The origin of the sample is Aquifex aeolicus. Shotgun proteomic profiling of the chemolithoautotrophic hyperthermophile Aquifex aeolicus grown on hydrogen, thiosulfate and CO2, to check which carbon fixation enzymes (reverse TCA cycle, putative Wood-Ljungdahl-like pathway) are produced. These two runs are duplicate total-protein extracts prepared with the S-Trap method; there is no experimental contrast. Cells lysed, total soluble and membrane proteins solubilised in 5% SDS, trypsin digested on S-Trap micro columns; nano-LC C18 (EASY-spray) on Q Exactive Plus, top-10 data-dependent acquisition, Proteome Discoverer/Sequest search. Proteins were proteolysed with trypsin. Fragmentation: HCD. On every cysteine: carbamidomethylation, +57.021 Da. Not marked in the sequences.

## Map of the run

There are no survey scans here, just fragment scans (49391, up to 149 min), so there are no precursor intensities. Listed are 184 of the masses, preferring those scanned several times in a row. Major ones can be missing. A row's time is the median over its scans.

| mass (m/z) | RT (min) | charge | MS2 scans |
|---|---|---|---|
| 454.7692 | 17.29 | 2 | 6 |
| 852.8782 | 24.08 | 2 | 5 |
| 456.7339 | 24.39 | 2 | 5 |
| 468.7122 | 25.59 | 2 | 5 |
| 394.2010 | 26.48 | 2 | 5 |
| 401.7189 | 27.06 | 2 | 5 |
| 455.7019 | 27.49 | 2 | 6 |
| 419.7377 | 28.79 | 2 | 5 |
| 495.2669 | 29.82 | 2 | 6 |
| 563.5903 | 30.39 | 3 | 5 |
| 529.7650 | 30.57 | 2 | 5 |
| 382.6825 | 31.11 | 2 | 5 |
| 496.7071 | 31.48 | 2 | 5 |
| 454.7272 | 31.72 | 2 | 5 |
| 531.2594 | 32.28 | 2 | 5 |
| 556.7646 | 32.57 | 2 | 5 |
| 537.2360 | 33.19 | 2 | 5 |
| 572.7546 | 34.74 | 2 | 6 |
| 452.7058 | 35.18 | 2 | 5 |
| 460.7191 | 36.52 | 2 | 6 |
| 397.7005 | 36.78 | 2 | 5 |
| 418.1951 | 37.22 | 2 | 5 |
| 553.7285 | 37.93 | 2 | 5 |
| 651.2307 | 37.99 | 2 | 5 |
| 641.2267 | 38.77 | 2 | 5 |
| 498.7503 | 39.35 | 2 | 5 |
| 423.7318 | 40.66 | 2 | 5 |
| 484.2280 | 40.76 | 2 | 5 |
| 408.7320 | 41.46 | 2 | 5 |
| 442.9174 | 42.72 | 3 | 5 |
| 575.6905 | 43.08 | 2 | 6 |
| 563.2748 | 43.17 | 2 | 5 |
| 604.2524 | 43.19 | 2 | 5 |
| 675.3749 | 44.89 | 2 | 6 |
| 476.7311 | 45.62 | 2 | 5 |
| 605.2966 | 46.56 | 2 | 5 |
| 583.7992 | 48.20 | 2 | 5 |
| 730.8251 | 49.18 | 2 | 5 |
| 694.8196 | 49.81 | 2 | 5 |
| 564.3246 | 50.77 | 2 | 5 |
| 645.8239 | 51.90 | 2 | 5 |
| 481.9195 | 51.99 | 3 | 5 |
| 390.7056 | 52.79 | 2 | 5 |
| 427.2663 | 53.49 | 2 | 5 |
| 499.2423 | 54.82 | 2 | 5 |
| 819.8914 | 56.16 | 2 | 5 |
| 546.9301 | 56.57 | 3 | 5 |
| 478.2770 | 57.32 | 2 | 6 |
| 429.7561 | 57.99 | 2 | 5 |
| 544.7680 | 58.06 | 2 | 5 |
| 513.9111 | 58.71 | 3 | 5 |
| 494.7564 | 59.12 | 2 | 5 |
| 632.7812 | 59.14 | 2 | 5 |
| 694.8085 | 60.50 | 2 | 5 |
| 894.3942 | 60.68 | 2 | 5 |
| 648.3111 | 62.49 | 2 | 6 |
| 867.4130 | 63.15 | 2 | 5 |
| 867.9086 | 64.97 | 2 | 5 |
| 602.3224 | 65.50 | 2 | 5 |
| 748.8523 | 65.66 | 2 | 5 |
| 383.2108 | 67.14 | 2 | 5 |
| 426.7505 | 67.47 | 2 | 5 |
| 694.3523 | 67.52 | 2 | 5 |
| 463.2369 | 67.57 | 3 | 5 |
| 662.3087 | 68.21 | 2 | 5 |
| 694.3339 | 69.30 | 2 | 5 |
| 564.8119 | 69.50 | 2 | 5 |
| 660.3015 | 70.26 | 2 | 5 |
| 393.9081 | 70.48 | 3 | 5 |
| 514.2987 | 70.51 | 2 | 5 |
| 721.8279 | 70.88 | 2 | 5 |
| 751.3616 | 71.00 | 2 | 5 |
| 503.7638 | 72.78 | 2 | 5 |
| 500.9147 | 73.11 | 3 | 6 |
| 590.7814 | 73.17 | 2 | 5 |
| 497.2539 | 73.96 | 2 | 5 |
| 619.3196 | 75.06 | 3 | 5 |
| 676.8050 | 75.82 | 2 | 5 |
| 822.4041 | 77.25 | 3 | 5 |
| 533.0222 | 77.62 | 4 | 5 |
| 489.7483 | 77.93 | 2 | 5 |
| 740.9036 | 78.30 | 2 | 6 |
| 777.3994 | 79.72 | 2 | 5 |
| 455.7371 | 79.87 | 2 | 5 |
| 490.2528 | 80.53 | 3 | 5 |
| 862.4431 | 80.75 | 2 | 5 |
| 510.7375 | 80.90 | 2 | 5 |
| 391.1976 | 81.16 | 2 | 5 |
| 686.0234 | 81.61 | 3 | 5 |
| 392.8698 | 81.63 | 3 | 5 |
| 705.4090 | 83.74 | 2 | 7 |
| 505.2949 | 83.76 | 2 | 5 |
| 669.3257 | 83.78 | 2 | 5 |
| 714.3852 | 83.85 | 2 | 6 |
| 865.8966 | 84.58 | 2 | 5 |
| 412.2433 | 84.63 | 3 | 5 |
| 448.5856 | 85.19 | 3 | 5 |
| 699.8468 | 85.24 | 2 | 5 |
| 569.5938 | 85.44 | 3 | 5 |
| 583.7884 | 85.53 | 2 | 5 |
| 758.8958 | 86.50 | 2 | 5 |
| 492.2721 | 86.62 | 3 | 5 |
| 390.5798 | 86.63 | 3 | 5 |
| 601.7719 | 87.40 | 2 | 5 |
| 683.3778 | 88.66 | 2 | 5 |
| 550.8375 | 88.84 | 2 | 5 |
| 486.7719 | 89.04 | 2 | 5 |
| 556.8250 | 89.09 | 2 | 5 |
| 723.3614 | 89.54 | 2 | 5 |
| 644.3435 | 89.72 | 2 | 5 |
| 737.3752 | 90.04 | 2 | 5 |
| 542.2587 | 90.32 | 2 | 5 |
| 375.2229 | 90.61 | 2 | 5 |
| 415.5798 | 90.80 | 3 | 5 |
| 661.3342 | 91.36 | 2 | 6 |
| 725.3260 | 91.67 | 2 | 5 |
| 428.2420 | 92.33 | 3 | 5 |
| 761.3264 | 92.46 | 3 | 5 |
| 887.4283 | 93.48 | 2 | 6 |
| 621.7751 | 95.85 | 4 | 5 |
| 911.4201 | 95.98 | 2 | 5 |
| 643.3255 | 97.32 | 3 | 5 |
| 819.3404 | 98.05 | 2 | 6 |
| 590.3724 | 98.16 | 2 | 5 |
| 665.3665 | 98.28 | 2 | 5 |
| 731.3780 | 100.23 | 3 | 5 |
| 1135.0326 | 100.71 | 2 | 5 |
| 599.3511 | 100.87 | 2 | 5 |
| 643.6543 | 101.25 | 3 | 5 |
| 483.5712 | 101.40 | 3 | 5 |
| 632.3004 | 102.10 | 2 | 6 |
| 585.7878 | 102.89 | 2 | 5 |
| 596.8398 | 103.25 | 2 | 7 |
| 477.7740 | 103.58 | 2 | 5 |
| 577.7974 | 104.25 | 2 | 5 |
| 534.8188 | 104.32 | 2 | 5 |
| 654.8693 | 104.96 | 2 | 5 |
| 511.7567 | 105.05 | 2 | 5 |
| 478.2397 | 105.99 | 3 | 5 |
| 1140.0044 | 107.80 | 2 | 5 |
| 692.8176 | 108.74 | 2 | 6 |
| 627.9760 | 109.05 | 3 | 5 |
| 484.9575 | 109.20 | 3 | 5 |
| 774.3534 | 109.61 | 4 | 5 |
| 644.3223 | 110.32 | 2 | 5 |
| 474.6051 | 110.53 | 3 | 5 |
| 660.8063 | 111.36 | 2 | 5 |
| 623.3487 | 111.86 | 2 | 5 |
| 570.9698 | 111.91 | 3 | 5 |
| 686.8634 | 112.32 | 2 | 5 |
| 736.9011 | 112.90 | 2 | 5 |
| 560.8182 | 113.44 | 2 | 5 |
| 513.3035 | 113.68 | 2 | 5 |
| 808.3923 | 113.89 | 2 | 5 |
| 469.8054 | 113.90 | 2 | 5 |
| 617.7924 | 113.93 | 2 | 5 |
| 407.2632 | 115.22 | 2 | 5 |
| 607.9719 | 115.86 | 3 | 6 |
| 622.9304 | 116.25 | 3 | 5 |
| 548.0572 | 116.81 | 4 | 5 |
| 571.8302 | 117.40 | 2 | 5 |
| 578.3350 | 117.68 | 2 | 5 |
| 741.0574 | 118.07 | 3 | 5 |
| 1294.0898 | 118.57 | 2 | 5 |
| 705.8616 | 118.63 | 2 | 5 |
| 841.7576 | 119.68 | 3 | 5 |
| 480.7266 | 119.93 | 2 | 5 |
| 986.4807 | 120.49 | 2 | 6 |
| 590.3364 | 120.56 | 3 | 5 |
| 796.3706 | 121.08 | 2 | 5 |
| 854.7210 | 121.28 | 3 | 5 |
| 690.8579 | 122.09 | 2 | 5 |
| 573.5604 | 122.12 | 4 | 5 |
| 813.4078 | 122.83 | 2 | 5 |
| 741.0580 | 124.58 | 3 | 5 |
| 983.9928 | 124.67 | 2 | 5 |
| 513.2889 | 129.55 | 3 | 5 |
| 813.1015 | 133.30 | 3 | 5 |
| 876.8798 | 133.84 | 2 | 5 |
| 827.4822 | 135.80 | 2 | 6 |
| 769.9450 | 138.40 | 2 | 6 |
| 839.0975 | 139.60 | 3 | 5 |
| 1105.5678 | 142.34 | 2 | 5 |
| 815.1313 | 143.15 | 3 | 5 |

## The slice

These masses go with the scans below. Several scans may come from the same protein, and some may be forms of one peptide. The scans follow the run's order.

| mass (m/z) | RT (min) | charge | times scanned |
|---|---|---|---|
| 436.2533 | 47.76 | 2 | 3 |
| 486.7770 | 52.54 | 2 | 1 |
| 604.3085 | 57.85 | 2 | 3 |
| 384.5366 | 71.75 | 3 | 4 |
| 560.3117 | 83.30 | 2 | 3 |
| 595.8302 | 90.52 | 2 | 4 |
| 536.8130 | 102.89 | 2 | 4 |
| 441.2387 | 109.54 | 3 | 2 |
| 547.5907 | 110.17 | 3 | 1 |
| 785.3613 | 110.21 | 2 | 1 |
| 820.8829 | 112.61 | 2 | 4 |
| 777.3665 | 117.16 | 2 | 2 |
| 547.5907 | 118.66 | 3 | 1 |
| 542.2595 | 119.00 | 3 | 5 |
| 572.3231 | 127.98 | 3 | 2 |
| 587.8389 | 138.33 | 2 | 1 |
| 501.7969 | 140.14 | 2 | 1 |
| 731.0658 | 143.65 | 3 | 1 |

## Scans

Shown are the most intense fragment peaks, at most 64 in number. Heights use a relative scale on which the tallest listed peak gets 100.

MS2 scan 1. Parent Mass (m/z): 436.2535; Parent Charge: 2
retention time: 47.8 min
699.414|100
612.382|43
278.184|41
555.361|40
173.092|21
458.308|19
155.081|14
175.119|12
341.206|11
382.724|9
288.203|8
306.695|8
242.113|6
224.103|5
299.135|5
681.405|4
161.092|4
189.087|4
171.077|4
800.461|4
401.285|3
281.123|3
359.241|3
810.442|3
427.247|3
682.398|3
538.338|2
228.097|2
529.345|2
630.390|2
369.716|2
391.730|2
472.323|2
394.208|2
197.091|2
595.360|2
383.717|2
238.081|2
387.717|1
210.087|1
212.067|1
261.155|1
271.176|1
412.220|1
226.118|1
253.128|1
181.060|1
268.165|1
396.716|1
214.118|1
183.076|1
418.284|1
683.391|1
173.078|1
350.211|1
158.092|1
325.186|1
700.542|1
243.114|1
Best hit: ATSGPGLLR
Certainty: 99%
Matched peaks:
y1 175.119
y2 288.203
y3 401.285
y4 458.308
y5 555.361
y5++ 278.184
y6 612.382
y6++ 306.695
y7 699.414
y7++ 350.211
y8 800.461
b2 173.092
y1-NH3 158.092
y2-NH3 271.176
y5-NH3 538.338
y6-NH3 595.360
y7-H2O 681.405
y7-H2O++ 341.206
y8-H2O++ 391.730
b2-H2O 155.081
b3-H2O 242.113
b4-H2O 299.135
parent-H2O++ 427.247
int. TS-CO 161.092
int. TS-H2O 171.077
int. TS 189.087
int. PGL 268.165
int. GPGL 325.186

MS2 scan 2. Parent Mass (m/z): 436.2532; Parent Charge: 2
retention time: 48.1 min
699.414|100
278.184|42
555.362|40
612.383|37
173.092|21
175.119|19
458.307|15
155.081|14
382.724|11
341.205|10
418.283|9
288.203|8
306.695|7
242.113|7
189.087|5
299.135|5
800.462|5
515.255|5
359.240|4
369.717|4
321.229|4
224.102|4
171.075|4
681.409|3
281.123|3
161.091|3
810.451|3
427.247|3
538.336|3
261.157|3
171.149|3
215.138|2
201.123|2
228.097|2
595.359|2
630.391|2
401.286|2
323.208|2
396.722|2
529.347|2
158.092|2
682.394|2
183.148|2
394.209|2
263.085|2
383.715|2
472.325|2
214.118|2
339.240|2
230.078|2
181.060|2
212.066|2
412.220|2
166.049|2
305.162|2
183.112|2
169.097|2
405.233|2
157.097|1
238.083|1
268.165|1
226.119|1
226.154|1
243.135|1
The same precursor as scan 1 and at about the same time. The peaks in common include scan 1's y3, y4, y5, y5++, y6, y6++, y7 and y8.
Best hit: ATSGPGLLR
Certainty: 99%
Matched peaks:
y1 175.119
y2 288.203
y3 401.286
y4 458.307
y5 555.362
y5++ 278.184
y6 612.383
y6++ 306.695
y7 699.414
y8 800.462
b2 173.092
y1-NH3 158.092
y5-NH3 538.336
y6-NH3 595.359
y7-H2O 681.409
y7-NH3 682.394
y7-H2O++ 341.205
b2-H2O 155.081
b3-H2O 242.113
b4-H2O 299.135
parent-H2O++ 427.247
int. TS-CO 161.091
int. TS-H2O 171.075
int. TS 189.087
int. PGL 268.165

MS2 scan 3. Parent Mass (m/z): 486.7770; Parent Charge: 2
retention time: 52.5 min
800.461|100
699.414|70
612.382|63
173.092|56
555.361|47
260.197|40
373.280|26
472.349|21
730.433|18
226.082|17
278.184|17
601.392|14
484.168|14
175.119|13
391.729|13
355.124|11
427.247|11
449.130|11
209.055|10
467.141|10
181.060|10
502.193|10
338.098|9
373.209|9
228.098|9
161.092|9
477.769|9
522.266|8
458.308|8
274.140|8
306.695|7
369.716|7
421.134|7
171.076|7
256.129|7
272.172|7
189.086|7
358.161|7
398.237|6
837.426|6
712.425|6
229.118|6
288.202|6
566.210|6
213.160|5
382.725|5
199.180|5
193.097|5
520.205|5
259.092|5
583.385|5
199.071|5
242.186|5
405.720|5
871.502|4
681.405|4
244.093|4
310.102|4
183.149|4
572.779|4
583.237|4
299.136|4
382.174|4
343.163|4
Against scan 1, this peptide measures about 101.05 Da heavier. Shared peaks include scan 1's y2, y4, y5, y5++, y6, y6++, y7 and y8. Shifted by that mass: that scan's b2 to 274.140 (b3 here).
Best hit: TATSGPGLLR
Certainty: 99%
Matched peaks:
y1 175.119
y2 288.202
y4 458.308
y5 555.361
y5++ 278.184
y6 612.382
y6++ 306.695
y7 699.414
y8 800.461
y9 871.502
b2 173.092
b3 274.140
y7-H2O 681.405
y8-H2O++ 391.729
y9-H2O++ 427.247
b3-H2O 256.129
b4-H2O 343.163
parent-H2O++ 477.769
int. TS-CO 161.092
int. TS-H2O 171.076
int. TS 189.086
int. SGPG 299.136

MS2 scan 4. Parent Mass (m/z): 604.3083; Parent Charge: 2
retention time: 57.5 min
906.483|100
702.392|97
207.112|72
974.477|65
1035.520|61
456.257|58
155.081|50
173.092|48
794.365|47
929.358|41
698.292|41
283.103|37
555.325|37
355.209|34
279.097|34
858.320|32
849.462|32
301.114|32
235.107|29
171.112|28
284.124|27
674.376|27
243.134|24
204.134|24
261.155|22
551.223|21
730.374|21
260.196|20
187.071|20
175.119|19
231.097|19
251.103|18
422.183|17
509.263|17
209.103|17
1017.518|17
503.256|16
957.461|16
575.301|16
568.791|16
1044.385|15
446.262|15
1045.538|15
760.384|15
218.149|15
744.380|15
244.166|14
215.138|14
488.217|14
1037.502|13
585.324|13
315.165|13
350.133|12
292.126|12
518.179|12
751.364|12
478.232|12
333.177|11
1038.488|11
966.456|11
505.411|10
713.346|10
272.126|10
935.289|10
Best hit: ATEGFFVTHAK
Certainty: 99%
Matched peaks:
y2 218.149
y3 355.209
y4 456.257
y5 555.325
y6 702.392
y7 849.462
y8 906.483
y9 1035.520
y10++ 568.791
b2 173.092
y9-H2O 1017.518
y9-H2O++ 509.263
b2-H2O 155.081
b3-H2O 284.124
b5-H2O 488.217

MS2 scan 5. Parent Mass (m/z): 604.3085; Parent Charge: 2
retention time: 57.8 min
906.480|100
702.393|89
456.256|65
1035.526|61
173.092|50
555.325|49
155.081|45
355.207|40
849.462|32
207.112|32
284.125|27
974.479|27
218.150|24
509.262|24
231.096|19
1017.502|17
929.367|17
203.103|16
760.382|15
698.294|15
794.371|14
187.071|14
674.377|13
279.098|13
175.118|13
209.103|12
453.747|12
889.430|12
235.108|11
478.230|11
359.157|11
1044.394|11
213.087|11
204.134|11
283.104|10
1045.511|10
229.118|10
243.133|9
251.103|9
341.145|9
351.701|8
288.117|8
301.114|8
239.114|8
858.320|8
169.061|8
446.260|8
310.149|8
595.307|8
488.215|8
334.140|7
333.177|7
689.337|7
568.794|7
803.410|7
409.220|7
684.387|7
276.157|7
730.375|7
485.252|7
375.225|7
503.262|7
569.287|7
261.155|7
Same precursor as scan 4 and at about the same time. The peaks in common include that scan's y3, y4, y5, y6, y7, y8, y9 and y10++.
Best hit: ATEGFFVTHAK
Certainty: 99%
Matched peaks:
y2 218.150
y3 355.207
y4 456.256
y5 555.325
y6 702.393
y6++ 351.701
y7 849.462
y8 906.480
y8++ 453.747
y9 1035.526
y10++ 568.794
b2 173.092
b4 359.157
y6-H2O 684.387
y9-H2O++ 509.262
b2-H2O 155.081
b3-H2O 284.125
b4-H2O 341.145
b5-H2O 488.215
parent-H2O++ 595.307
int. EG-H2O 169.061
int. EG 187.071
int. TE-CO 203.103
int. HA 209.103
int. TE-H2O 213.087
int. TE 231.096
int. TH 239.114
int. TEG 288.117
int. THA 310.149
int. EGF 334.140
int. VTHA 409.220
int. FVTH 485.252

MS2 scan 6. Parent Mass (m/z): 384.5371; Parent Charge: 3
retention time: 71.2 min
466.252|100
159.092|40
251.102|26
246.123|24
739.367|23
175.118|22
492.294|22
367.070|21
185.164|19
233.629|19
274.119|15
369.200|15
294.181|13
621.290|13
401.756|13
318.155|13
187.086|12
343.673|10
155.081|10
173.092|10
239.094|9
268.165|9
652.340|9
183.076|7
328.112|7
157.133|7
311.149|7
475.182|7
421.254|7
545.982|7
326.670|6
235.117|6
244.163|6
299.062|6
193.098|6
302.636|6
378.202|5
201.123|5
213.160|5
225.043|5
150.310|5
Best hit: EAIVSWPGHR
Certainty: 99%
Matched peaks:
y1 175.118
y3 369.200
y4 466.252
y4++ 233.629
y5 652.340
y5++ 326.670
y6 739.367
y5-NH3++ 318.155
b2-H2O 183.076
a2 173.092
int. PG 155.081
int. IV-CO 185.164
int. IV 213.160
int. SW-CO 246.123
int. SW 274.119
W immonium 159.092

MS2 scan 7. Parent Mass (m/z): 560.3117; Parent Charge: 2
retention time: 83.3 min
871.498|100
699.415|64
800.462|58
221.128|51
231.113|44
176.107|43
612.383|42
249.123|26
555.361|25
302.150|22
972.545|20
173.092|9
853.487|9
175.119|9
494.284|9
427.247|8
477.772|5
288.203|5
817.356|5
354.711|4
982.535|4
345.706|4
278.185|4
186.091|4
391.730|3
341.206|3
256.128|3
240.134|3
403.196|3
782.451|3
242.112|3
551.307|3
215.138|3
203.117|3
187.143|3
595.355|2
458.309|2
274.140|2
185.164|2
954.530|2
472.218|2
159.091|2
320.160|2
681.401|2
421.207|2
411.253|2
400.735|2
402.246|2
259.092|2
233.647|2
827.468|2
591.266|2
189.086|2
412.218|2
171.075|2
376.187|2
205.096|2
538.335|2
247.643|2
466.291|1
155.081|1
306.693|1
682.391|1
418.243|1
Against scan 3, this peptide measures about 147.07 Da heavier. Recurring here: that scan's y4, y5, y5++, y6, y6++, y7, y8 and y9. Moved by the same mass: scan 3's b2 to 320.160 (b3 here), b3 to 421.207 (b4 here).
Best hit: FTATSGPGLLR
Certainty: 99%
Matched peaks:
y1 175.119
y2 288.203
y4 458.309
y5 555.361
y5++ 278.185
y6 612.383
y6++ 306.693
y7 699.415
y8 800.462
y8++ 400.735
y9 871.498
y10 972.545
b2 249.123
b3 320.160
b4 421.207
y5-NH3 538.335
y6-NH3 595.355
y7-H2O 681.401
y7-NH3 682.391
y7-H2O++ 341.206
y8-H2O 782.451
y8-H2O++ 391.730
y9-H2O 853.487
y9-H2O++ 427.247
y10-H2O 954.530
y10-H2O++ 477.772
b2-H2O 231.113
b3-H2O 302.150
b4-H2O 403.196
a2 221.128
parent-H2O++ 551.307
int. GP 155.081
int. TS-H2O 171.075
int. TA 173.092
int. TS 189.086
int. SGP 242.112
int. TAT-H2O 256.128
int. TAT 274.140

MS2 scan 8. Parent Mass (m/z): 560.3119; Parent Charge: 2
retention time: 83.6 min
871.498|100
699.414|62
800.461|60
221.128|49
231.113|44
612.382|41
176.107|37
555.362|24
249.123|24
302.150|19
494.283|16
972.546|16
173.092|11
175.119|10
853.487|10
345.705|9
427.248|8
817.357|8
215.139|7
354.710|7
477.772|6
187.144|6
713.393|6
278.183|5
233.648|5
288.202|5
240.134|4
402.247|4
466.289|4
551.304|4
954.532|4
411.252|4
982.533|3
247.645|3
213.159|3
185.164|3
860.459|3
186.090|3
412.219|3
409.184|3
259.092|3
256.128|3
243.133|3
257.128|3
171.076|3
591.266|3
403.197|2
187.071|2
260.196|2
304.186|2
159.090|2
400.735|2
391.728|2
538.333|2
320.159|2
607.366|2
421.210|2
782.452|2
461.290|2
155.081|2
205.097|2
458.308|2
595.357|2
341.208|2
Same precursor as scan 7 and at about the same time. Shared peaks include that scan's y5, y5++, y6, y7, y8, y8++, y9 and y10.
Best hit: FTATSGPGLLR
Certainty: 99%
Matched peaks:
y1 175.119
y2 288.202
y4 458.308
y5 555.362
y5++ 278.183
y6 612.382
y7 699.414
y8 800.461
y8++ 400.735
y9 871.498
y10 972.546
b2 249.123
b3 320.159
b4 421.210
y5-NH3 538.333
y6-NH3 595.357
y7-H2O++ 341.208
y8-H2O 782.452
y8-H2O++ 391.728
y9-H2O 853.487
y9-H2O++ 427.248
y10-H2O 954.532
y10-H2O++ 477.772
b2-H2O 231.113
b3-H2O 302.150
b4-H2O 403.197
a2 221.128
parent-H2O++ 551.304
int. GP 155.081
int. TA 173.092

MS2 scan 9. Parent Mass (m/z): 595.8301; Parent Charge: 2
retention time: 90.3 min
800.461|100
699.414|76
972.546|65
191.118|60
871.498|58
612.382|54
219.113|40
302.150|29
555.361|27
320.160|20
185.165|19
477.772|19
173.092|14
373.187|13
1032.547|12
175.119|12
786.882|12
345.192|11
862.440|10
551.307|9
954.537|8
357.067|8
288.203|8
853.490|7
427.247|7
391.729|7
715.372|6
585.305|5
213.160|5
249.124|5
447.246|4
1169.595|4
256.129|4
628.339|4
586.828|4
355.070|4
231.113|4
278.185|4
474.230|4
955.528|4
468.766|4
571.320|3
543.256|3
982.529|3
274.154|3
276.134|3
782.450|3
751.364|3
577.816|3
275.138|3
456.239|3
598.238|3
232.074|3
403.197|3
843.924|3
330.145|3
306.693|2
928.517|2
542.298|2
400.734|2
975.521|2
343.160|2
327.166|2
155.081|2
Compared with scan 8, this peptide measures about 71.04 Da heavier. The peaks in common include scan 8's y2, y5, y6, y7, y8, y8++, y9 and y10. Shifted by that mass: that scan's b2 to 320.160 (b3 here).
Best hit: AFTATSGPGLLR
Certainty: 99%
Matched peaks:
y1 175.119
y2 288.203
y5 555.361
y6 612.382
y6++ 306.693
y7 699.414
y8 800.461
y8++ 400.734
y9 871.498
y10 972.546
b2 219.113
b3 320.160
y8-H2O 782.450
y8-H2O++ 391.729
y9-H2O 853.490
y9-H2O++ 427.247
y10-H2O 954.537
y10-NH3 955.528
y10-H2O++ 477.772
y11-H2O++ 551.307
b3-H2O 302.150
b4-H2O 373.187
b5-H2O 474.230
a2 191.118
parent-H2O++ 586.828
int. GP 155.081
int. TA 173.092
int. FT-H2O 231.113
int. FT 249.124
int. TSGP 343.160

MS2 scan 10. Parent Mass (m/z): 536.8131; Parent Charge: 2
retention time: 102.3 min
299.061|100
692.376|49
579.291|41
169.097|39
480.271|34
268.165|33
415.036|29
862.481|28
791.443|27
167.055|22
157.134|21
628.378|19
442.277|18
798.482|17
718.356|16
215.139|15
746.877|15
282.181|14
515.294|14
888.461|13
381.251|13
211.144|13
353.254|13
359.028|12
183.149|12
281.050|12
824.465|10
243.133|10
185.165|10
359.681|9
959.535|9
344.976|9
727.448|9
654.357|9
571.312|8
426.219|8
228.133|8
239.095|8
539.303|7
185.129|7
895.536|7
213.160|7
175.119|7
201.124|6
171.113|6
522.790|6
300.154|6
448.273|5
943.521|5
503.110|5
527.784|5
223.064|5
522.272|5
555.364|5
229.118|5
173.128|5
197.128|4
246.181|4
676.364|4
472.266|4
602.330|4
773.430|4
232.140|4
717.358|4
Best hit: IPAVLGVM[+15.9949]TR
Certainty: 99%
Matched peaks:
y1 175.119
y4 522.272
y5 579.291
y6 692.376
y7 791.443
y8 862.481
y9 959.535
y9++ 480.271
b2 211.144
b3 282.181
b4 381.251
y5-CH4SO 515.294
y6-CH4SO 628.378
y7-CH4SO 727.448
y7-H2O 773.430
y8-CH4SO 798.482
y9-CH4SO 895.536
y9-CH4SO++ 448.273
a2 183.149
a4 353.254
int. PAV 268.165

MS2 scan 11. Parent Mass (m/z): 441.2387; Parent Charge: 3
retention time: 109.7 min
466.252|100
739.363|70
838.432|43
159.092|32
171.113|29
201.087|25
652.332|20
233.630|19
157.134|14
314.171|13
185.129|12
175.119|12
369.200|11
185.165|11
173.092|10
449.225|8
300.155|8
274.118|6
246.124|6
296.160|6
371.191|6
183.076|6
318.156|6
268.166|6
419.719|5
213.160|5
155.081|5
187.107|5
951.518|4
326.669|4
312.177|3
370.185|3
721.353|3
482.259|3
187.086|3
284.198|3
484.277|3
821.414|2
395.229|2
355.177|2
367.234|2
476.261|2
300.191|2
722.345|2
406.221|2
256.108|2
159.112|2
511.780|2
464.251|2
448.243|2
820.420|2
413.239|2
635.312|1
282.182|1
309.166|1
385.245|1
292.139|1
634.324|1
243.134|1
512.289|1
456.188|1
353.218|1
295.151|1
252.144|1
Compared with scan 6, this peptide measures about 170.10 Da heavier. Shared peaks include scan 6's y1, y3, y4, y4++, y5, y5++ and y6.
Best hit: GLEAIVSWPGHR
Certainty: 99%
Matched peaks:
y1 175.119
y2 312.177
y3 369.200
y4 466.252
y4++ 233.630
y5 652.332
y5++ 326.669
y6 739.363
y6++ 370.185
y7 838.432
y7++ 419.719
y8 951.518
y8++ 476.261
y9++ 511.780
b2 171.113
b3 300.155
b4 371.191
b5 484.277
y2-NH3 295.151
y4-H2O 448.243
y4-NH3 449.225
y5-NH3++ 318.156
y6-H2O 721.353
y7-H2O 820.420
y7-NH3 821.414
int. PG 155.081
int. AI-CO 157.134
int. VS-CO 159.112
int. EA-CO 173.092
int. EA-H2O 183.076
int. AI 185.129
int. IV-CO 185.165
int. VS 187.107
int. EA 201.087
int. IV 213.160
int. LE 243.134
int. SW-CO 246.124
int. SW-H2O 256.108
int. SW 274.118
int. IVS-H2O 282.182
int. AIV 284.198
int. PGH 292.139
int. LEA-H2O 296.160
int. IVS 300.191
int. LEA 314.171
int. EAIV 413.239
W immonium 159.092

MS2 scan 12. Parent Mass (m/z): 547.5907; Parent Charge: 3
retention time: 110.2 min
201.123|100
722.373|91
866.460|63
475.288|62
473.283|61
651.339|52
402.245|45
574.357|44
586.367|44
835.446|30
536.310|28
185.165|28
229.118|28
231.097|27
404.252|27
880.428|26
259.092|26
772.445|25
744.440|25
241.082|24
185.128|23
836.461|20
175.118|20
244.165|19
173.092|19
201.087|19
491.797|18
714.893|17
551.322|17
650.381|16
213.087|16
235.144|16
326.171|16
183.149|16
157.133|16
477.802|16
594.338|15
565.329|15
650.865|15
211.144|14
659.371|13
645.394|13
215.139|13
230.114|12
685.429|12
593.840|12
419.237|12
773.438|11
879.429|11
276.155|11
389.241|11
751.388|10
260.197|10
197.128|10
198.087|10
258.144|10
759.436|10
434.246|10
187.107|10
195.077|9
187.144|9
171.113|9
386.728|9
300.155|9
Best hit: AEEEYGAM[+15.9949]SAIAGAVR
Certainty: 90%
Matched peaks:
y1 175.118
y4 402.245
y5 473.283
y6 586.367
y8 744.440
b2 201.087
a2 173.092

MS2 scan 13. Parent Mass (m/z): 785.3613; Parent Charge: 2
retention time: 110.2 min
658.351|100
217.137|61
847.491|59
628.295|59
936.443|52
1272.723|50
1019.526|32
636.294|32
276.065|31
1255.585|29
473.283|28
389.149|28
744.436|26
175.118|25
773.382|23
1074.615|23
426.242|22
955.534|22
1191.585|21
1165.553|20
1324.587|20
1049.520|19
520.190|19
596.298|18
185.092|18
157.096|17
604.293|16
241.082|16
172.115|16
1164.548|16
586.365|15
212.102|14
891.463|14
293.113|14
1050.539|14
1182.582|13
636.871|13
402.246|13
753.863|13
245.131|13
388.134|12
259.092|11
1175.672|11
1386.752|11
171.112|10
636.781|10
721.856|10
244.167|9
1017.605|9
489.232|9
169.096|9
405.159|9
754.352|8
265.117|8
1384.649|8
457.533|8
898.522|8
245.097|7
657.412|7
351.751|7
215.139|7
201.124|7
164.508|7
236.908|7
Relative to scan 12, the neutral mass is about 71.04 Da lighter. Shared peaks include that scan's y1, y4, y5, y6 and y8.
Best hit: EEEYGAM[+15.9949]SAIAGAVR
Certainty: 99%
Matched peaks:
y1 175.118
y4 402.246
y5 473.283
y6 586.365
y8 744.436
y9 891.463
y11 1019.526
y12 1182.582
b2 259.092
b3 388.134
y11-CH4SO 955.534
y12-NH3 1165.553
b2-H2O 241.082

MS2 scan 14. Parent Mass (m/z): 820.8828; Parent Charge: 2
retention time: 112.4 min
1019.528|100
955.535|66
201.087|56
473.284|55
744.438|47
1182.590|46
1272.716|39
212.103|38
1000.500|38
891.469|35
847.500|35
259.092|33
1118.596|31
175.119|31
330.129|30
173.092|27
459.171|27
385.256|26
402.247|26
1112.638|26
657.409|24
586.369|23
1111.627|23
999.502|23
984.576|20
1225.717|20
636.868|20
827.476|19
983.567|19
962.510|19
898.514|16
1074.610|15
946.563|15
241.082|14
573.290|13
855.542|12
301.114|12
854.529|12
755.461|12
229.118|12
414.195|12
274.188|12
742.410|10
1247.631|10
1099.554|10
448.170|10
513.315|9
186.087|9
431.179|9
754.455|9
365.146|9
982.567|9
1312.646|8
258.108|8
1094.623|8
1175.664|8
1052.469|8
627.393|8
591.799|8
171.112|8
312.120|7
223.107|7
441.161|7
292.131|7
The same neutral mass as scan 12, in a different charge state, but 2 min later. Shared peaks include scan 12's b2, y1, y4, y5, y6 and y8.
Best hit: AEEEYGAM[+15.9949]SAIAGAVR
Certainty: 99%
Matched peaks:
y1 175.119
y2 274.188
y4 402.247
y5 473.284
y6 586.369
y7 657.409
y8 744.438
y9 891.469
y10 962.510
y11 1019.528
y12 1182.590
y12++ 591.799
b2 201.087
b3 330.129
b4 459.171
y9-CH4SO 827.476
y10-CH4SO 898.514
y11-CH4SO 955.535
y12-CH4SO 1118.596
y13-CH4SO 1247.631
b3-H2O 312.120
b4-H2O 441.161
a2 173.092
a4 431.179
int. AV 171.112
int. EE-H2O 241.082
int. EE 259.092
int. YGA 292.131

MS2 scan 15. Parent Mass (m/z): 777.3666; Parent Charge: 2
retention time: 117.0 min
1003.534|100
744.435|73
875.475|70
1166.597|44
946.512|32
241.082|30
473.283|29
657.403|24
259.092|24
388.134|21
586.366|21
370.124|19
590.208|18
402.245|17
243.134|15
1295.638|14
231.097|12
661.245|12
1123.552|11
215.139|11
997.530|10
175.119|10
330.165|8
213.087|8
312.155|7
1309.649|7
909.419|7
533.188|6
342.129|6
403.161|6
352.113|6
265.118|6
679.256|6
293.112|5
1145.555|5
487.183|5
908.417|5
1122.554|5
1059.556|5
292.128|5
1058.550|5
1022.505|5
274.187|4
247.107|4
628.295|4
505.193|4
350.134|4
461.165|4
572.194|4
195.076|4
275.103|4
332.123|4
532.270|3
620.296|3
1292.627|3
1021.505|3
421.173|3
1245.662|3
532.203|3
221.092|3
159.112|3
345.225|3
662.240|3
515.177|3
Against scan 13, this peptide measures about 15.99 Da lighter. Shared peaks include that scan's b2, b3, y1, y4, y5, y6 and y8. Moved by the same mass: scan 13's y9 to 875.475, y11 to 1003.534, y12 to 1166.597.
Best hit: EEEYGAMSAIAGAVR
Certainty: 99%
Matched peaks:
y1 175.119
y2 274.187
y3 345.225
y4 402.245
y5 473.283
y6 586.366
y7 657.403
y8 744.435
y9 875.475
y10 946.512
y11 1003.534
y12 1166.597
y13 1295.638
b2 259.092
b3 388.134
b6 679.256
b2-H2O 241.082
b3-H2O 370.124
b4-H2O 533.188
b5-H2O 590.208
b6-H2O 661.245
a2 231.097
int. YG 221.092
int. EY-CO 265.118
int. EY-H2O 275.103
int. YGA 292.128
int. EY 293.112
int. EYG-H2O 332.123
int. EYG 350.134
int. EYGA 421.173

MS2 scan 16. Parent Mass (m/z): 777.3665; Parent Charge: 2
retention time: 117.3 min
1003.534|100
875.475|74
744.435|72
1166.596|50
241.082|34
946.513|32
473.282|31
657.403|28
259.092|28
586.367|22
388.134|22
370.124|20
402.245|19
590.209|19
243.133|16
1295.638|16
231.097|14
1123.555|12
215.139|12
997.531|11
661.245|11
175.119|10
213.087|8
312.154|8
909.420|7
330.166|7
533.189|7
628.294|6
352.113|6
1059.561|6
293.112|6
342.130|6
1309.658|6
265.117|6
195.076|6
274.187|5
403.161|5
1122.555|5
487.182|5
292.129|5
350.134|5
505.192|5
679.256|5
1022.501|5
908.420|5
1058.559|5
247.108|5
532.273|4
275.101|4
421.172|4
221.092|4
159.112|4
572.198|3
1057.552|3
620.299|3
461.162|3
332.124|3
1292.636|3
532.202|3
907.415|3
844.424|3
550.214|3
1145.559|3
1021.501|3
Same precursor as scan 15 and at about the same time. Recurring here: that scan's y6, y7, y8, y9, y10, y11, y12 and y13.
Best hit: EEEYGAMSAIAGAVR
Certainty: 99%
Matched peaks:
y1 175.119
y2 274.187
y4 402.245
y5 473.282
y6 586.367
y7 657.403
y8 744.435
y9 875.475
y10 946.513
y11 1003.534
y12 1166.596
y13 1295.638
b2 259.092
b3 388.134
b6 679.256
b2-H2O 241.082
b3-H2O 370.124
b4-H2O 533.189
b5-H2O 590.209
b6-H2O 661.245
a2 231.097
int. YG 221.092
int. EY-CO 265.117
int. EY-H2O 275.101
int. YGA 292.129
int. EY 293.112
int. EYG-H2O 332.124
int. EYG 350.134
int. EYGA 421.172

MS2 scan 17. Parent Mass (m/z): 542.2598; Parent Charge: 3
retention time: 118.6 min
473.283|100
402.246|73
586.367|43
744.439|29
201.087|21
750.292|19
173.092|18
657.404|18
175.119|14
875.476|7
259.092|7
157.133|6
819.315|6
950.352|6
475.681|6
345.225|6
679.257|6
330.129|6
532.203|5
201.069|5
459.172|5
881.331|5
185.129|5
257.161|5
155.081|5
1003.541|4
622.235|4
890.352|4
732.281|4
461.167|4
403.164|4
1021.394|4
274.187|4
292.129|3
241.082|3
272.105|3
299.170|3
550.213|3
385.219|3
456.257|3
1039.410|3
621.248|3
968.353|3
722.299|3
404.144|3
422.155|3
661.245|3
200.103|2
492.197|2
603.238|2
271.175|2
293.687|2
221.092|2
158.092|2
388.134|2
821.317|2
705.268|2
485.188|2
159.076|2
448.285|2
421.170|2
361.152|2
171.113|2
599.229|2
Relative to scan 12, the neutral mass is about 15.99 Da lighter. The peaks in common include scan 12's b2, y1, y4, y5, y6 and y8.
Best hit: AEEEYGAMSAIAGAVR
Certainty: 99%
Matched peaks:
y1 175.119
y2 274.187
y3 345.225
y4 402.246
y5 473.283
y6 586.367
y6++ 293.687
y7 657.404
y8 744.439
y9 875.476
y11 1003.541
b2 201.087
b3 330.129
b4 459.172
b5 622.235
b6 679.257
b7 750.292
b8 881.331
b10 1039.410
y1-NH3 158.092
y2-NH3 257.161
y4-NH3 385.219
y5-NH3 456.257
b6-H2O 661.245
b7-H2O 732.281
b9-H2O 950.352
b10-H2O 1021.394
a2 173.092
a7 722.299
int. AI-CO 157.133
int. SA 159.076
int. AV 171.113
int. AI 185.129
int. AGA 200.103
int. YG 221.092
int. EE-H2O 241.082
int. EE 259.092
int. YGA 292.129
int. AGAV 299.170
int. AMSA 361.152
int. EEE 388.134
int. EEY-H2O 404.144
int. EYGA 421.170
int. EEY 422.155

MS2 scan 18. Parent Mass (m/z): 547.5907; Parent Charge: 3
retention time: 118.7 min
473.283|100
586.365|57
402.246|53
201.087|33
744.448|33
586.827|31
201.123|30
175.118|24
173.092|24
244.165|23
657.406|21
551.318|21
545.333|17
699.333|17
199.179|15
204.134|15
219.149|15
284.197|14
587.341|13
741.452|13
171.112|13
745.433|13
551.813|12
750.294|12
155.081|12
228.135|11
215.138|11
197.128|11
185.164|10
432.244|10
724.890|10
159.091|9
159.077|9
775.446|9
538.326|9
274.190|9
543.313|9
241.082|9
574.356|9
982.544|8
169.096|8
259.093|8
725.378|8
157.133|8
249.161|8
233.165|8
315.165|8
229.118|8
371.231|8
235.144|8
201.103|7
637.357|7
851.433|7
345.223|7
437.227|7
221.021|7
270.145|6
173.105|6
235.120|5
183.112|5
The same precursor as scan 12, but 8 min later. Recurring here: scan 12's b2, y1, y4, y5, y6 and y8.
Best hit: AEEEYGAM[+15.9949]SAIAGAVR
Certainty: 99%
Matched peaks:
y1 175.118
y2 274.190
y3 345.223
y4 402.246
y5 473.283
y6 586.365
y7 657.406
y8 744.448
b2 201.087
b7 750.294
y9-H2O++ 437.227
a2 173.092
int. SA 159.077
int. AV 171.112
int. GAV 228.135
int. EE-H2O 241.082
int. EE 259.093

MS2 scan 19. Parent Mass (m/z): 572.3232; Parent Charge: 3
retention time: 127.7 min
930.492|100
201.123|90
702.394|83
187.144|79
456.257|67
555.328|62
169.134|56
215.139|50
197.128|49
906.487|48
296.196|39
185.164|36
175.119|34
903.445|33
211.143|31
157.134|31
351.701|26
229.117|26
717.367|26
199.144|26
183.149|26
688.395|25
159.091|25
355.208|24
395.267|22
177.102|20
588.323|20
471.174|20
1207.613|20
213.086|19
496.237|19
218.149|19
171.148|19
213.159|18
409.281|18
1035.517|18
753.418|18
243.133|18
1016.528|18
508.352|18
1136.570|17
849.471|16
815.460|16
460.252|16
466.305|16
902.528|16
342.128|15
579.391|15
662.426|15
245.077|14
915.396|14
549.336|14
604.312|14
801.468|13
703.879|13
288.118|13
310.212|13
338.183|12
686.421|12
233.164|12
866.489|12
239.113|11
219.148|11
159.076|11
Relative to scan 5, the neutral mass is about 507.35 Da heavier. The peaks in common include that scan's y3, y4, y5, y6, y6++, y7, y8 and y9. Moved by the same mass: scan 5's b4 to 866.489 (b9 here).
Best hit: LPVVVATEGFFVTHAK
Certainty: 99%
Matched peaks:
y2 218.149
y3 355.208
y4 456.257
y5 555.328
y6 702.394
y6++ 351.701
y7 849.471
y8 906.487
y9 1035.517
y10 1136.570
y11 1207.613
y11++ 604.312
b2 211.143
b3 310.212
b4 409.281
b5 508.352
b6 579.391
b9 866.489
y2-NH3 201.123
y3-NH3 338.183
b7-H2O 662.426
a2 183.149
int. TEG 288.118
int. PVV 296.196
int. PVVV 395.267
int. PVVVA 466.305

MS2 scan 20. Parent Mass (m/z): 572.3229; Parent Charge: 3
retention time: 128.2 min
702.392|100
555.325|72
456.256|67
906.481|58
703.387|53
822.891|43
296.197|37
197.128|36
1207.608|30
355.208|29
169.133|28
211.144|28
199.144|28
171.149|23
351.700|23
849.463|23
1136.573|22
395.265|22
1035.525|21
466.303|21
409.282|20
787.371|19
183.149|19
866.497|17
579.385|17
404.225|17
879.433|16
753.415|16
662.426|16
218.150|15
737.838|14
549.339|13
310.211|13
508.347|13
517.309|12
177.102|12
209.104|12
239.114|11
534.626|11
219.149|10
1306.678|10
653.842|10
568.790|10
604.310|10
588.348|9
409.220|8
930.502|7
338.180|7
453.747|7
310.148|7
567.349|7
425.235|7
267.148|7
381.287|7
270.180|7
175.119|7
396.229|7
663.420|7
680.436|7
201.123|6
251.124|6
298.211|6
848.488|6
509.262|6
Same precursor as scan 19 and at about the same time. Shared peaks include that scan's y6, y6++, y7, y8, y9, y10, y11 and y11++.
Best hit: LPVVVATEGFFVTHAK
Certainty: 98%
Matched peaks:
y2 218.150
y3 355.208
y4 456.256
y5 555.325
y6 702.392
y6++ 351.700
y7 849.463
y7++ 425.235
y8 906.481
y8++ 453.747
y9 1035.525
y10 1136.573
y10++ 568.790
y11 1207.608
y11++ 604.310
y12 1306.678
y12++ 653.842
y15+++ 534.626
b2 211.144
b3 310.211
b4 409.282
b5 508.347
b6 579.385
b7 680.436
b9 866.497
y2-NH3 201.123
y3-NH3 338.180
y9-H2O++ 509.262
b7-H2O 662.426
b9-H2O 848.488
a2 183.149
a4 381.287
int. PV-CO 169.133
int. VV-CO 171.149
int. PV 197.128
int. VV 199.144
int. HA 209.104
int. TH 239.114
int. VVA 270.180
int. PVV 296.197
int. VVV 298.211
int. THA 310.148
int. PVVV 395.265
int. VTHA 409.220
int. PVVVA 466.303
int. PVVVAT 567.349

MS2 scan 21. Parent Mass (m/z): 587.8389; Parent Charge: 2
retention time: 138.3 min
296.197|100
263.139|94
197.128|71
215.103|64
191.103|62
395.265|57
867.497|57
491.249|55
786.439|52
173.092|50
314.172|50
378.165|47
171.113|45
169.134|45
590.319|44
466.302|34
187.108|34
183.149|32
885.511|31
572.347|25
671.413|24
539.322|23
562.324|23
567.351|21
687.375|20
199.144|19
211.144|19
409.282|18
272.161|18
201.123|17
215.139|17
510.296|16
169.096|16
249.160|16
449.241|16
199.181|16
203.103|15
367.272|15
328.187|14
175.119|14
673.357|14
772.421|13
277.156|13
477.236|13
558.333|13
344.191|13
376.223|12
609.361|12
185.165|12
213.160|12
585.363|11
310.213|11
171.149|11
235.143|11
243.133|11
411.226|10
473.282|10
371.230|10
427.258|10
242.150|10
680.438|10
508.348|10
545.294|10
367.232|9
Best hit: VDVYLPVVVAT
Certainty: 99%
Matched peaks:
y2 191.103
y6 585.363
b2 215.103
b3 314.172
b4 477.236
b5 590.319
b6 687.375
b7 786.439
b8 885.511
y2-H2O 173.092
y3-H2O 272.161
y4-H2O 371.230
y6-H2O 567.351
y7-H2O 680.438
b8-H2O 867.497
a2 187.108
a4 449.241
a5 562.324
int. PVV 296.197
int. LPV 310.213
int. VYL 376.223
int. DVY 378.165
int. PVVV 395.265
int. LPVV 409.282
int. PVVVA 466.302
int. DVYL 491.249

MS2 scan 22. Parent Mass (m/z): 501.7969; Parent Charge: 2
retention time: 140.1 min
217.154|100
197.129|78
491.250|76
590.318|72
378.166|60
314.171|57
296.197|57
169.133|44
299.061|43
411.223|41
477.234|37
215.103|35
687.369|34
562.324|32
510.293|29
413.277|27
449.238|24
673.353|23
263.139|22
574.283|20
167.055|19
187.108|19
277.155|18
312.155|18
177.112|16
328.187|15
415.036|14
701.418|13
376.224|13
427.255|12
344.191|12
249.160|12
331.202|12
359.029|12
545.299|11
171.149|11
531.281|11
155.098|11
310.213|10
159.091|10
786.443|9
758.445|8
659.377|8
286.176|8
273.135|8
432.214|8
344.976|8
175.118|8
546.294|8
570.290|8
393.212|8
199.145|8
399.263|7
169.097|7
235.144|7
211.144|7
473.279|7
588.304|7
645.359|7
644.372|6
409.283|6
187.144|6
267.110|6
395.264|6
Against scan 21, the neutral mass is about 172.08 Da lighter. The peaks in common include that scan's b2, b3, b4, b5, b6 and b7. Moved by the same mass: scan 21's y6 to 413.277 (y4 here).
Best hit: VDVYLPVVV
Certainty: 98%
Matched peaks:
y2 217.154
y4 413.277
b2 215.103
b3 314.171
b4 477.234
b5 590.318
b6 687.369
b7 786.443
y2-H2O 199.145
y4-H2O 395.264
a2 187.108
a3 286.176
a4 449.238
a5 562.324
a6 659.377
a7 758.445
int. PVV 296.197
int. LPV 310.213
int. VYL 376.224
int. DVY 378.166
int. LPVV 409.283
int. DVYL 491.250

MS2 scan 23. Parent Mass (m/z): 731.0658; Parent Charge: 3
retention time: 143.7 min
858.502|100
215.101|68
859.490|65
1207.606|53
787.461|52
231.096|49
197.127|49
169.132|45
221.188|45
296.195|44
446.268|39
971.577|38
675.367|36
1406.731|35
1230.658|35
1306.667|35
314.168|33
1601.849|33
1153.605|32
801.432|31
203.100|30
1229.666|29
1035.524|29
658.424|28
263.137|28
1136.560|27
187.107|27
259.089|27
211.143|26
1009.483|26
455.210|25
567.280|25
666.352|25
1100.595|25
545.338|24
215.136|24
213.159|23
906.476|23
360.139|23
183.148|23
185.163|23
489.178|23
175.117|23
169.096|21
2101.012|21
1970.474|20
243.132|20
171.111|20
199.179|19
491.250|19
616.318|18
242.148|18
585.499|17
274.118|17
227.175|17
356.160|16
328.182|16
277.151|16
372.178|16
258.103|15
Relative to scan 19, the neutral mass is about 476.23 Da heavier. Shared peaks include scan 19's y8, y9, y10 and y11.
Best hit: VDVYLPVVVATEGFFVTHAK
Certainty: 90%
Matched peaks:
y8 906.476
y9 1035.524
y10 1136.560
y11 1207.606
y12 1306.667
y15 1601.849
y15++ 801.432
b2 215.101
b3 314.168
a2 187.107
Likely interfering peptide: TEEEIAELVGLTR, 2+, precursor 730.39. Ions: y1 175.117, b2 231.096, b3 360.139, y4 446.268, b4 489.178, y5 545.338, y7 787.461, y8 858.502, y9 971.577, y11 1229.666

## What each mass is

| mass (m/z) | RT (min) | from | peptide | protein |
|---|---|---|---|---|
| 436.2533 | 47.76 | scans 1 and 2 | ATSGPGLLR | forA2 |
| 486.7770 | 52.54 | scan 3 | TATSGPGLLR | forA2 |
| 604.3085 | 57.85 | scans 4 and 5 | ATEGFFVTHAK | forA2 |
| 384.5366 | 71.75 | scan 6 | EAIVSWPGHR | forA2 |
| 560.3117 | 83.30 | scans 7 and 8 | FTATSGPGLLR | forA2 |
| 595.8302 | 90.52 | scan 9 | AFTATSGPGLLR | forA2 |
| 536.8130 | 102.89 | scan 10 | IPAVLGVM[+15.9949]TR | forA2 |
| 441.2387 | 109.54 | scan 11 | GLEAIVSWPGHR | forA2 |
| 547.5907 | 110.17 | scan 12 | AEEEYGAM[+15.9949]SAIAGAVR | forA2 |
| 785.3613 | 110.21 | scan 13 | EEEYGAM[+15.9949]SAIAGAVR | forA2 |
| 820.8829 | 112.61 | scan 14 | AEEEYGAM[+15.9949]SAIAGAVR | forA2 |
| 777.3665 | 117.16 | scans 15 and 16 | EEEYGAMSAIAGAVR | forA2 |
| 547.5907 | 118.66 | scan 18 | AEEEYGAM[+15.9949]SAIAGAVR | forA2 |
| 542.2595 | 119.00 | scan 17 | AEEEYGAMSAIAGAVR | forA2 |
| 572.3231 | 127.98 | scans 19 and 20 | LPVVVATEGFFVTHAK | forA2 |
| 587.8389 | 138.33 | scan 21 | VDVYLPVVVAT | forA2 |
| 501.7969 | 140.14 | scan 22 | VDVYLPVVV | forA2 |
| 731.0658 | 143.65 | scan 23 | VDVYLPVVVATEGFFVTHAK | forA2 |

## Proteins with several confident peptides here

- Scans 1, 2, 3, 4, 5, 6, 7, 8, 9, 10, 11, 12, 13, 14, 15, 16, 17, 18, 19, 20, 21, 22 and 23: 14 peptides of Ferredoxin oxidoreductase alpha subunit (forA2, O67229). These scans cover residues 71-86, 91-124 and 172-191 of its 389 residues.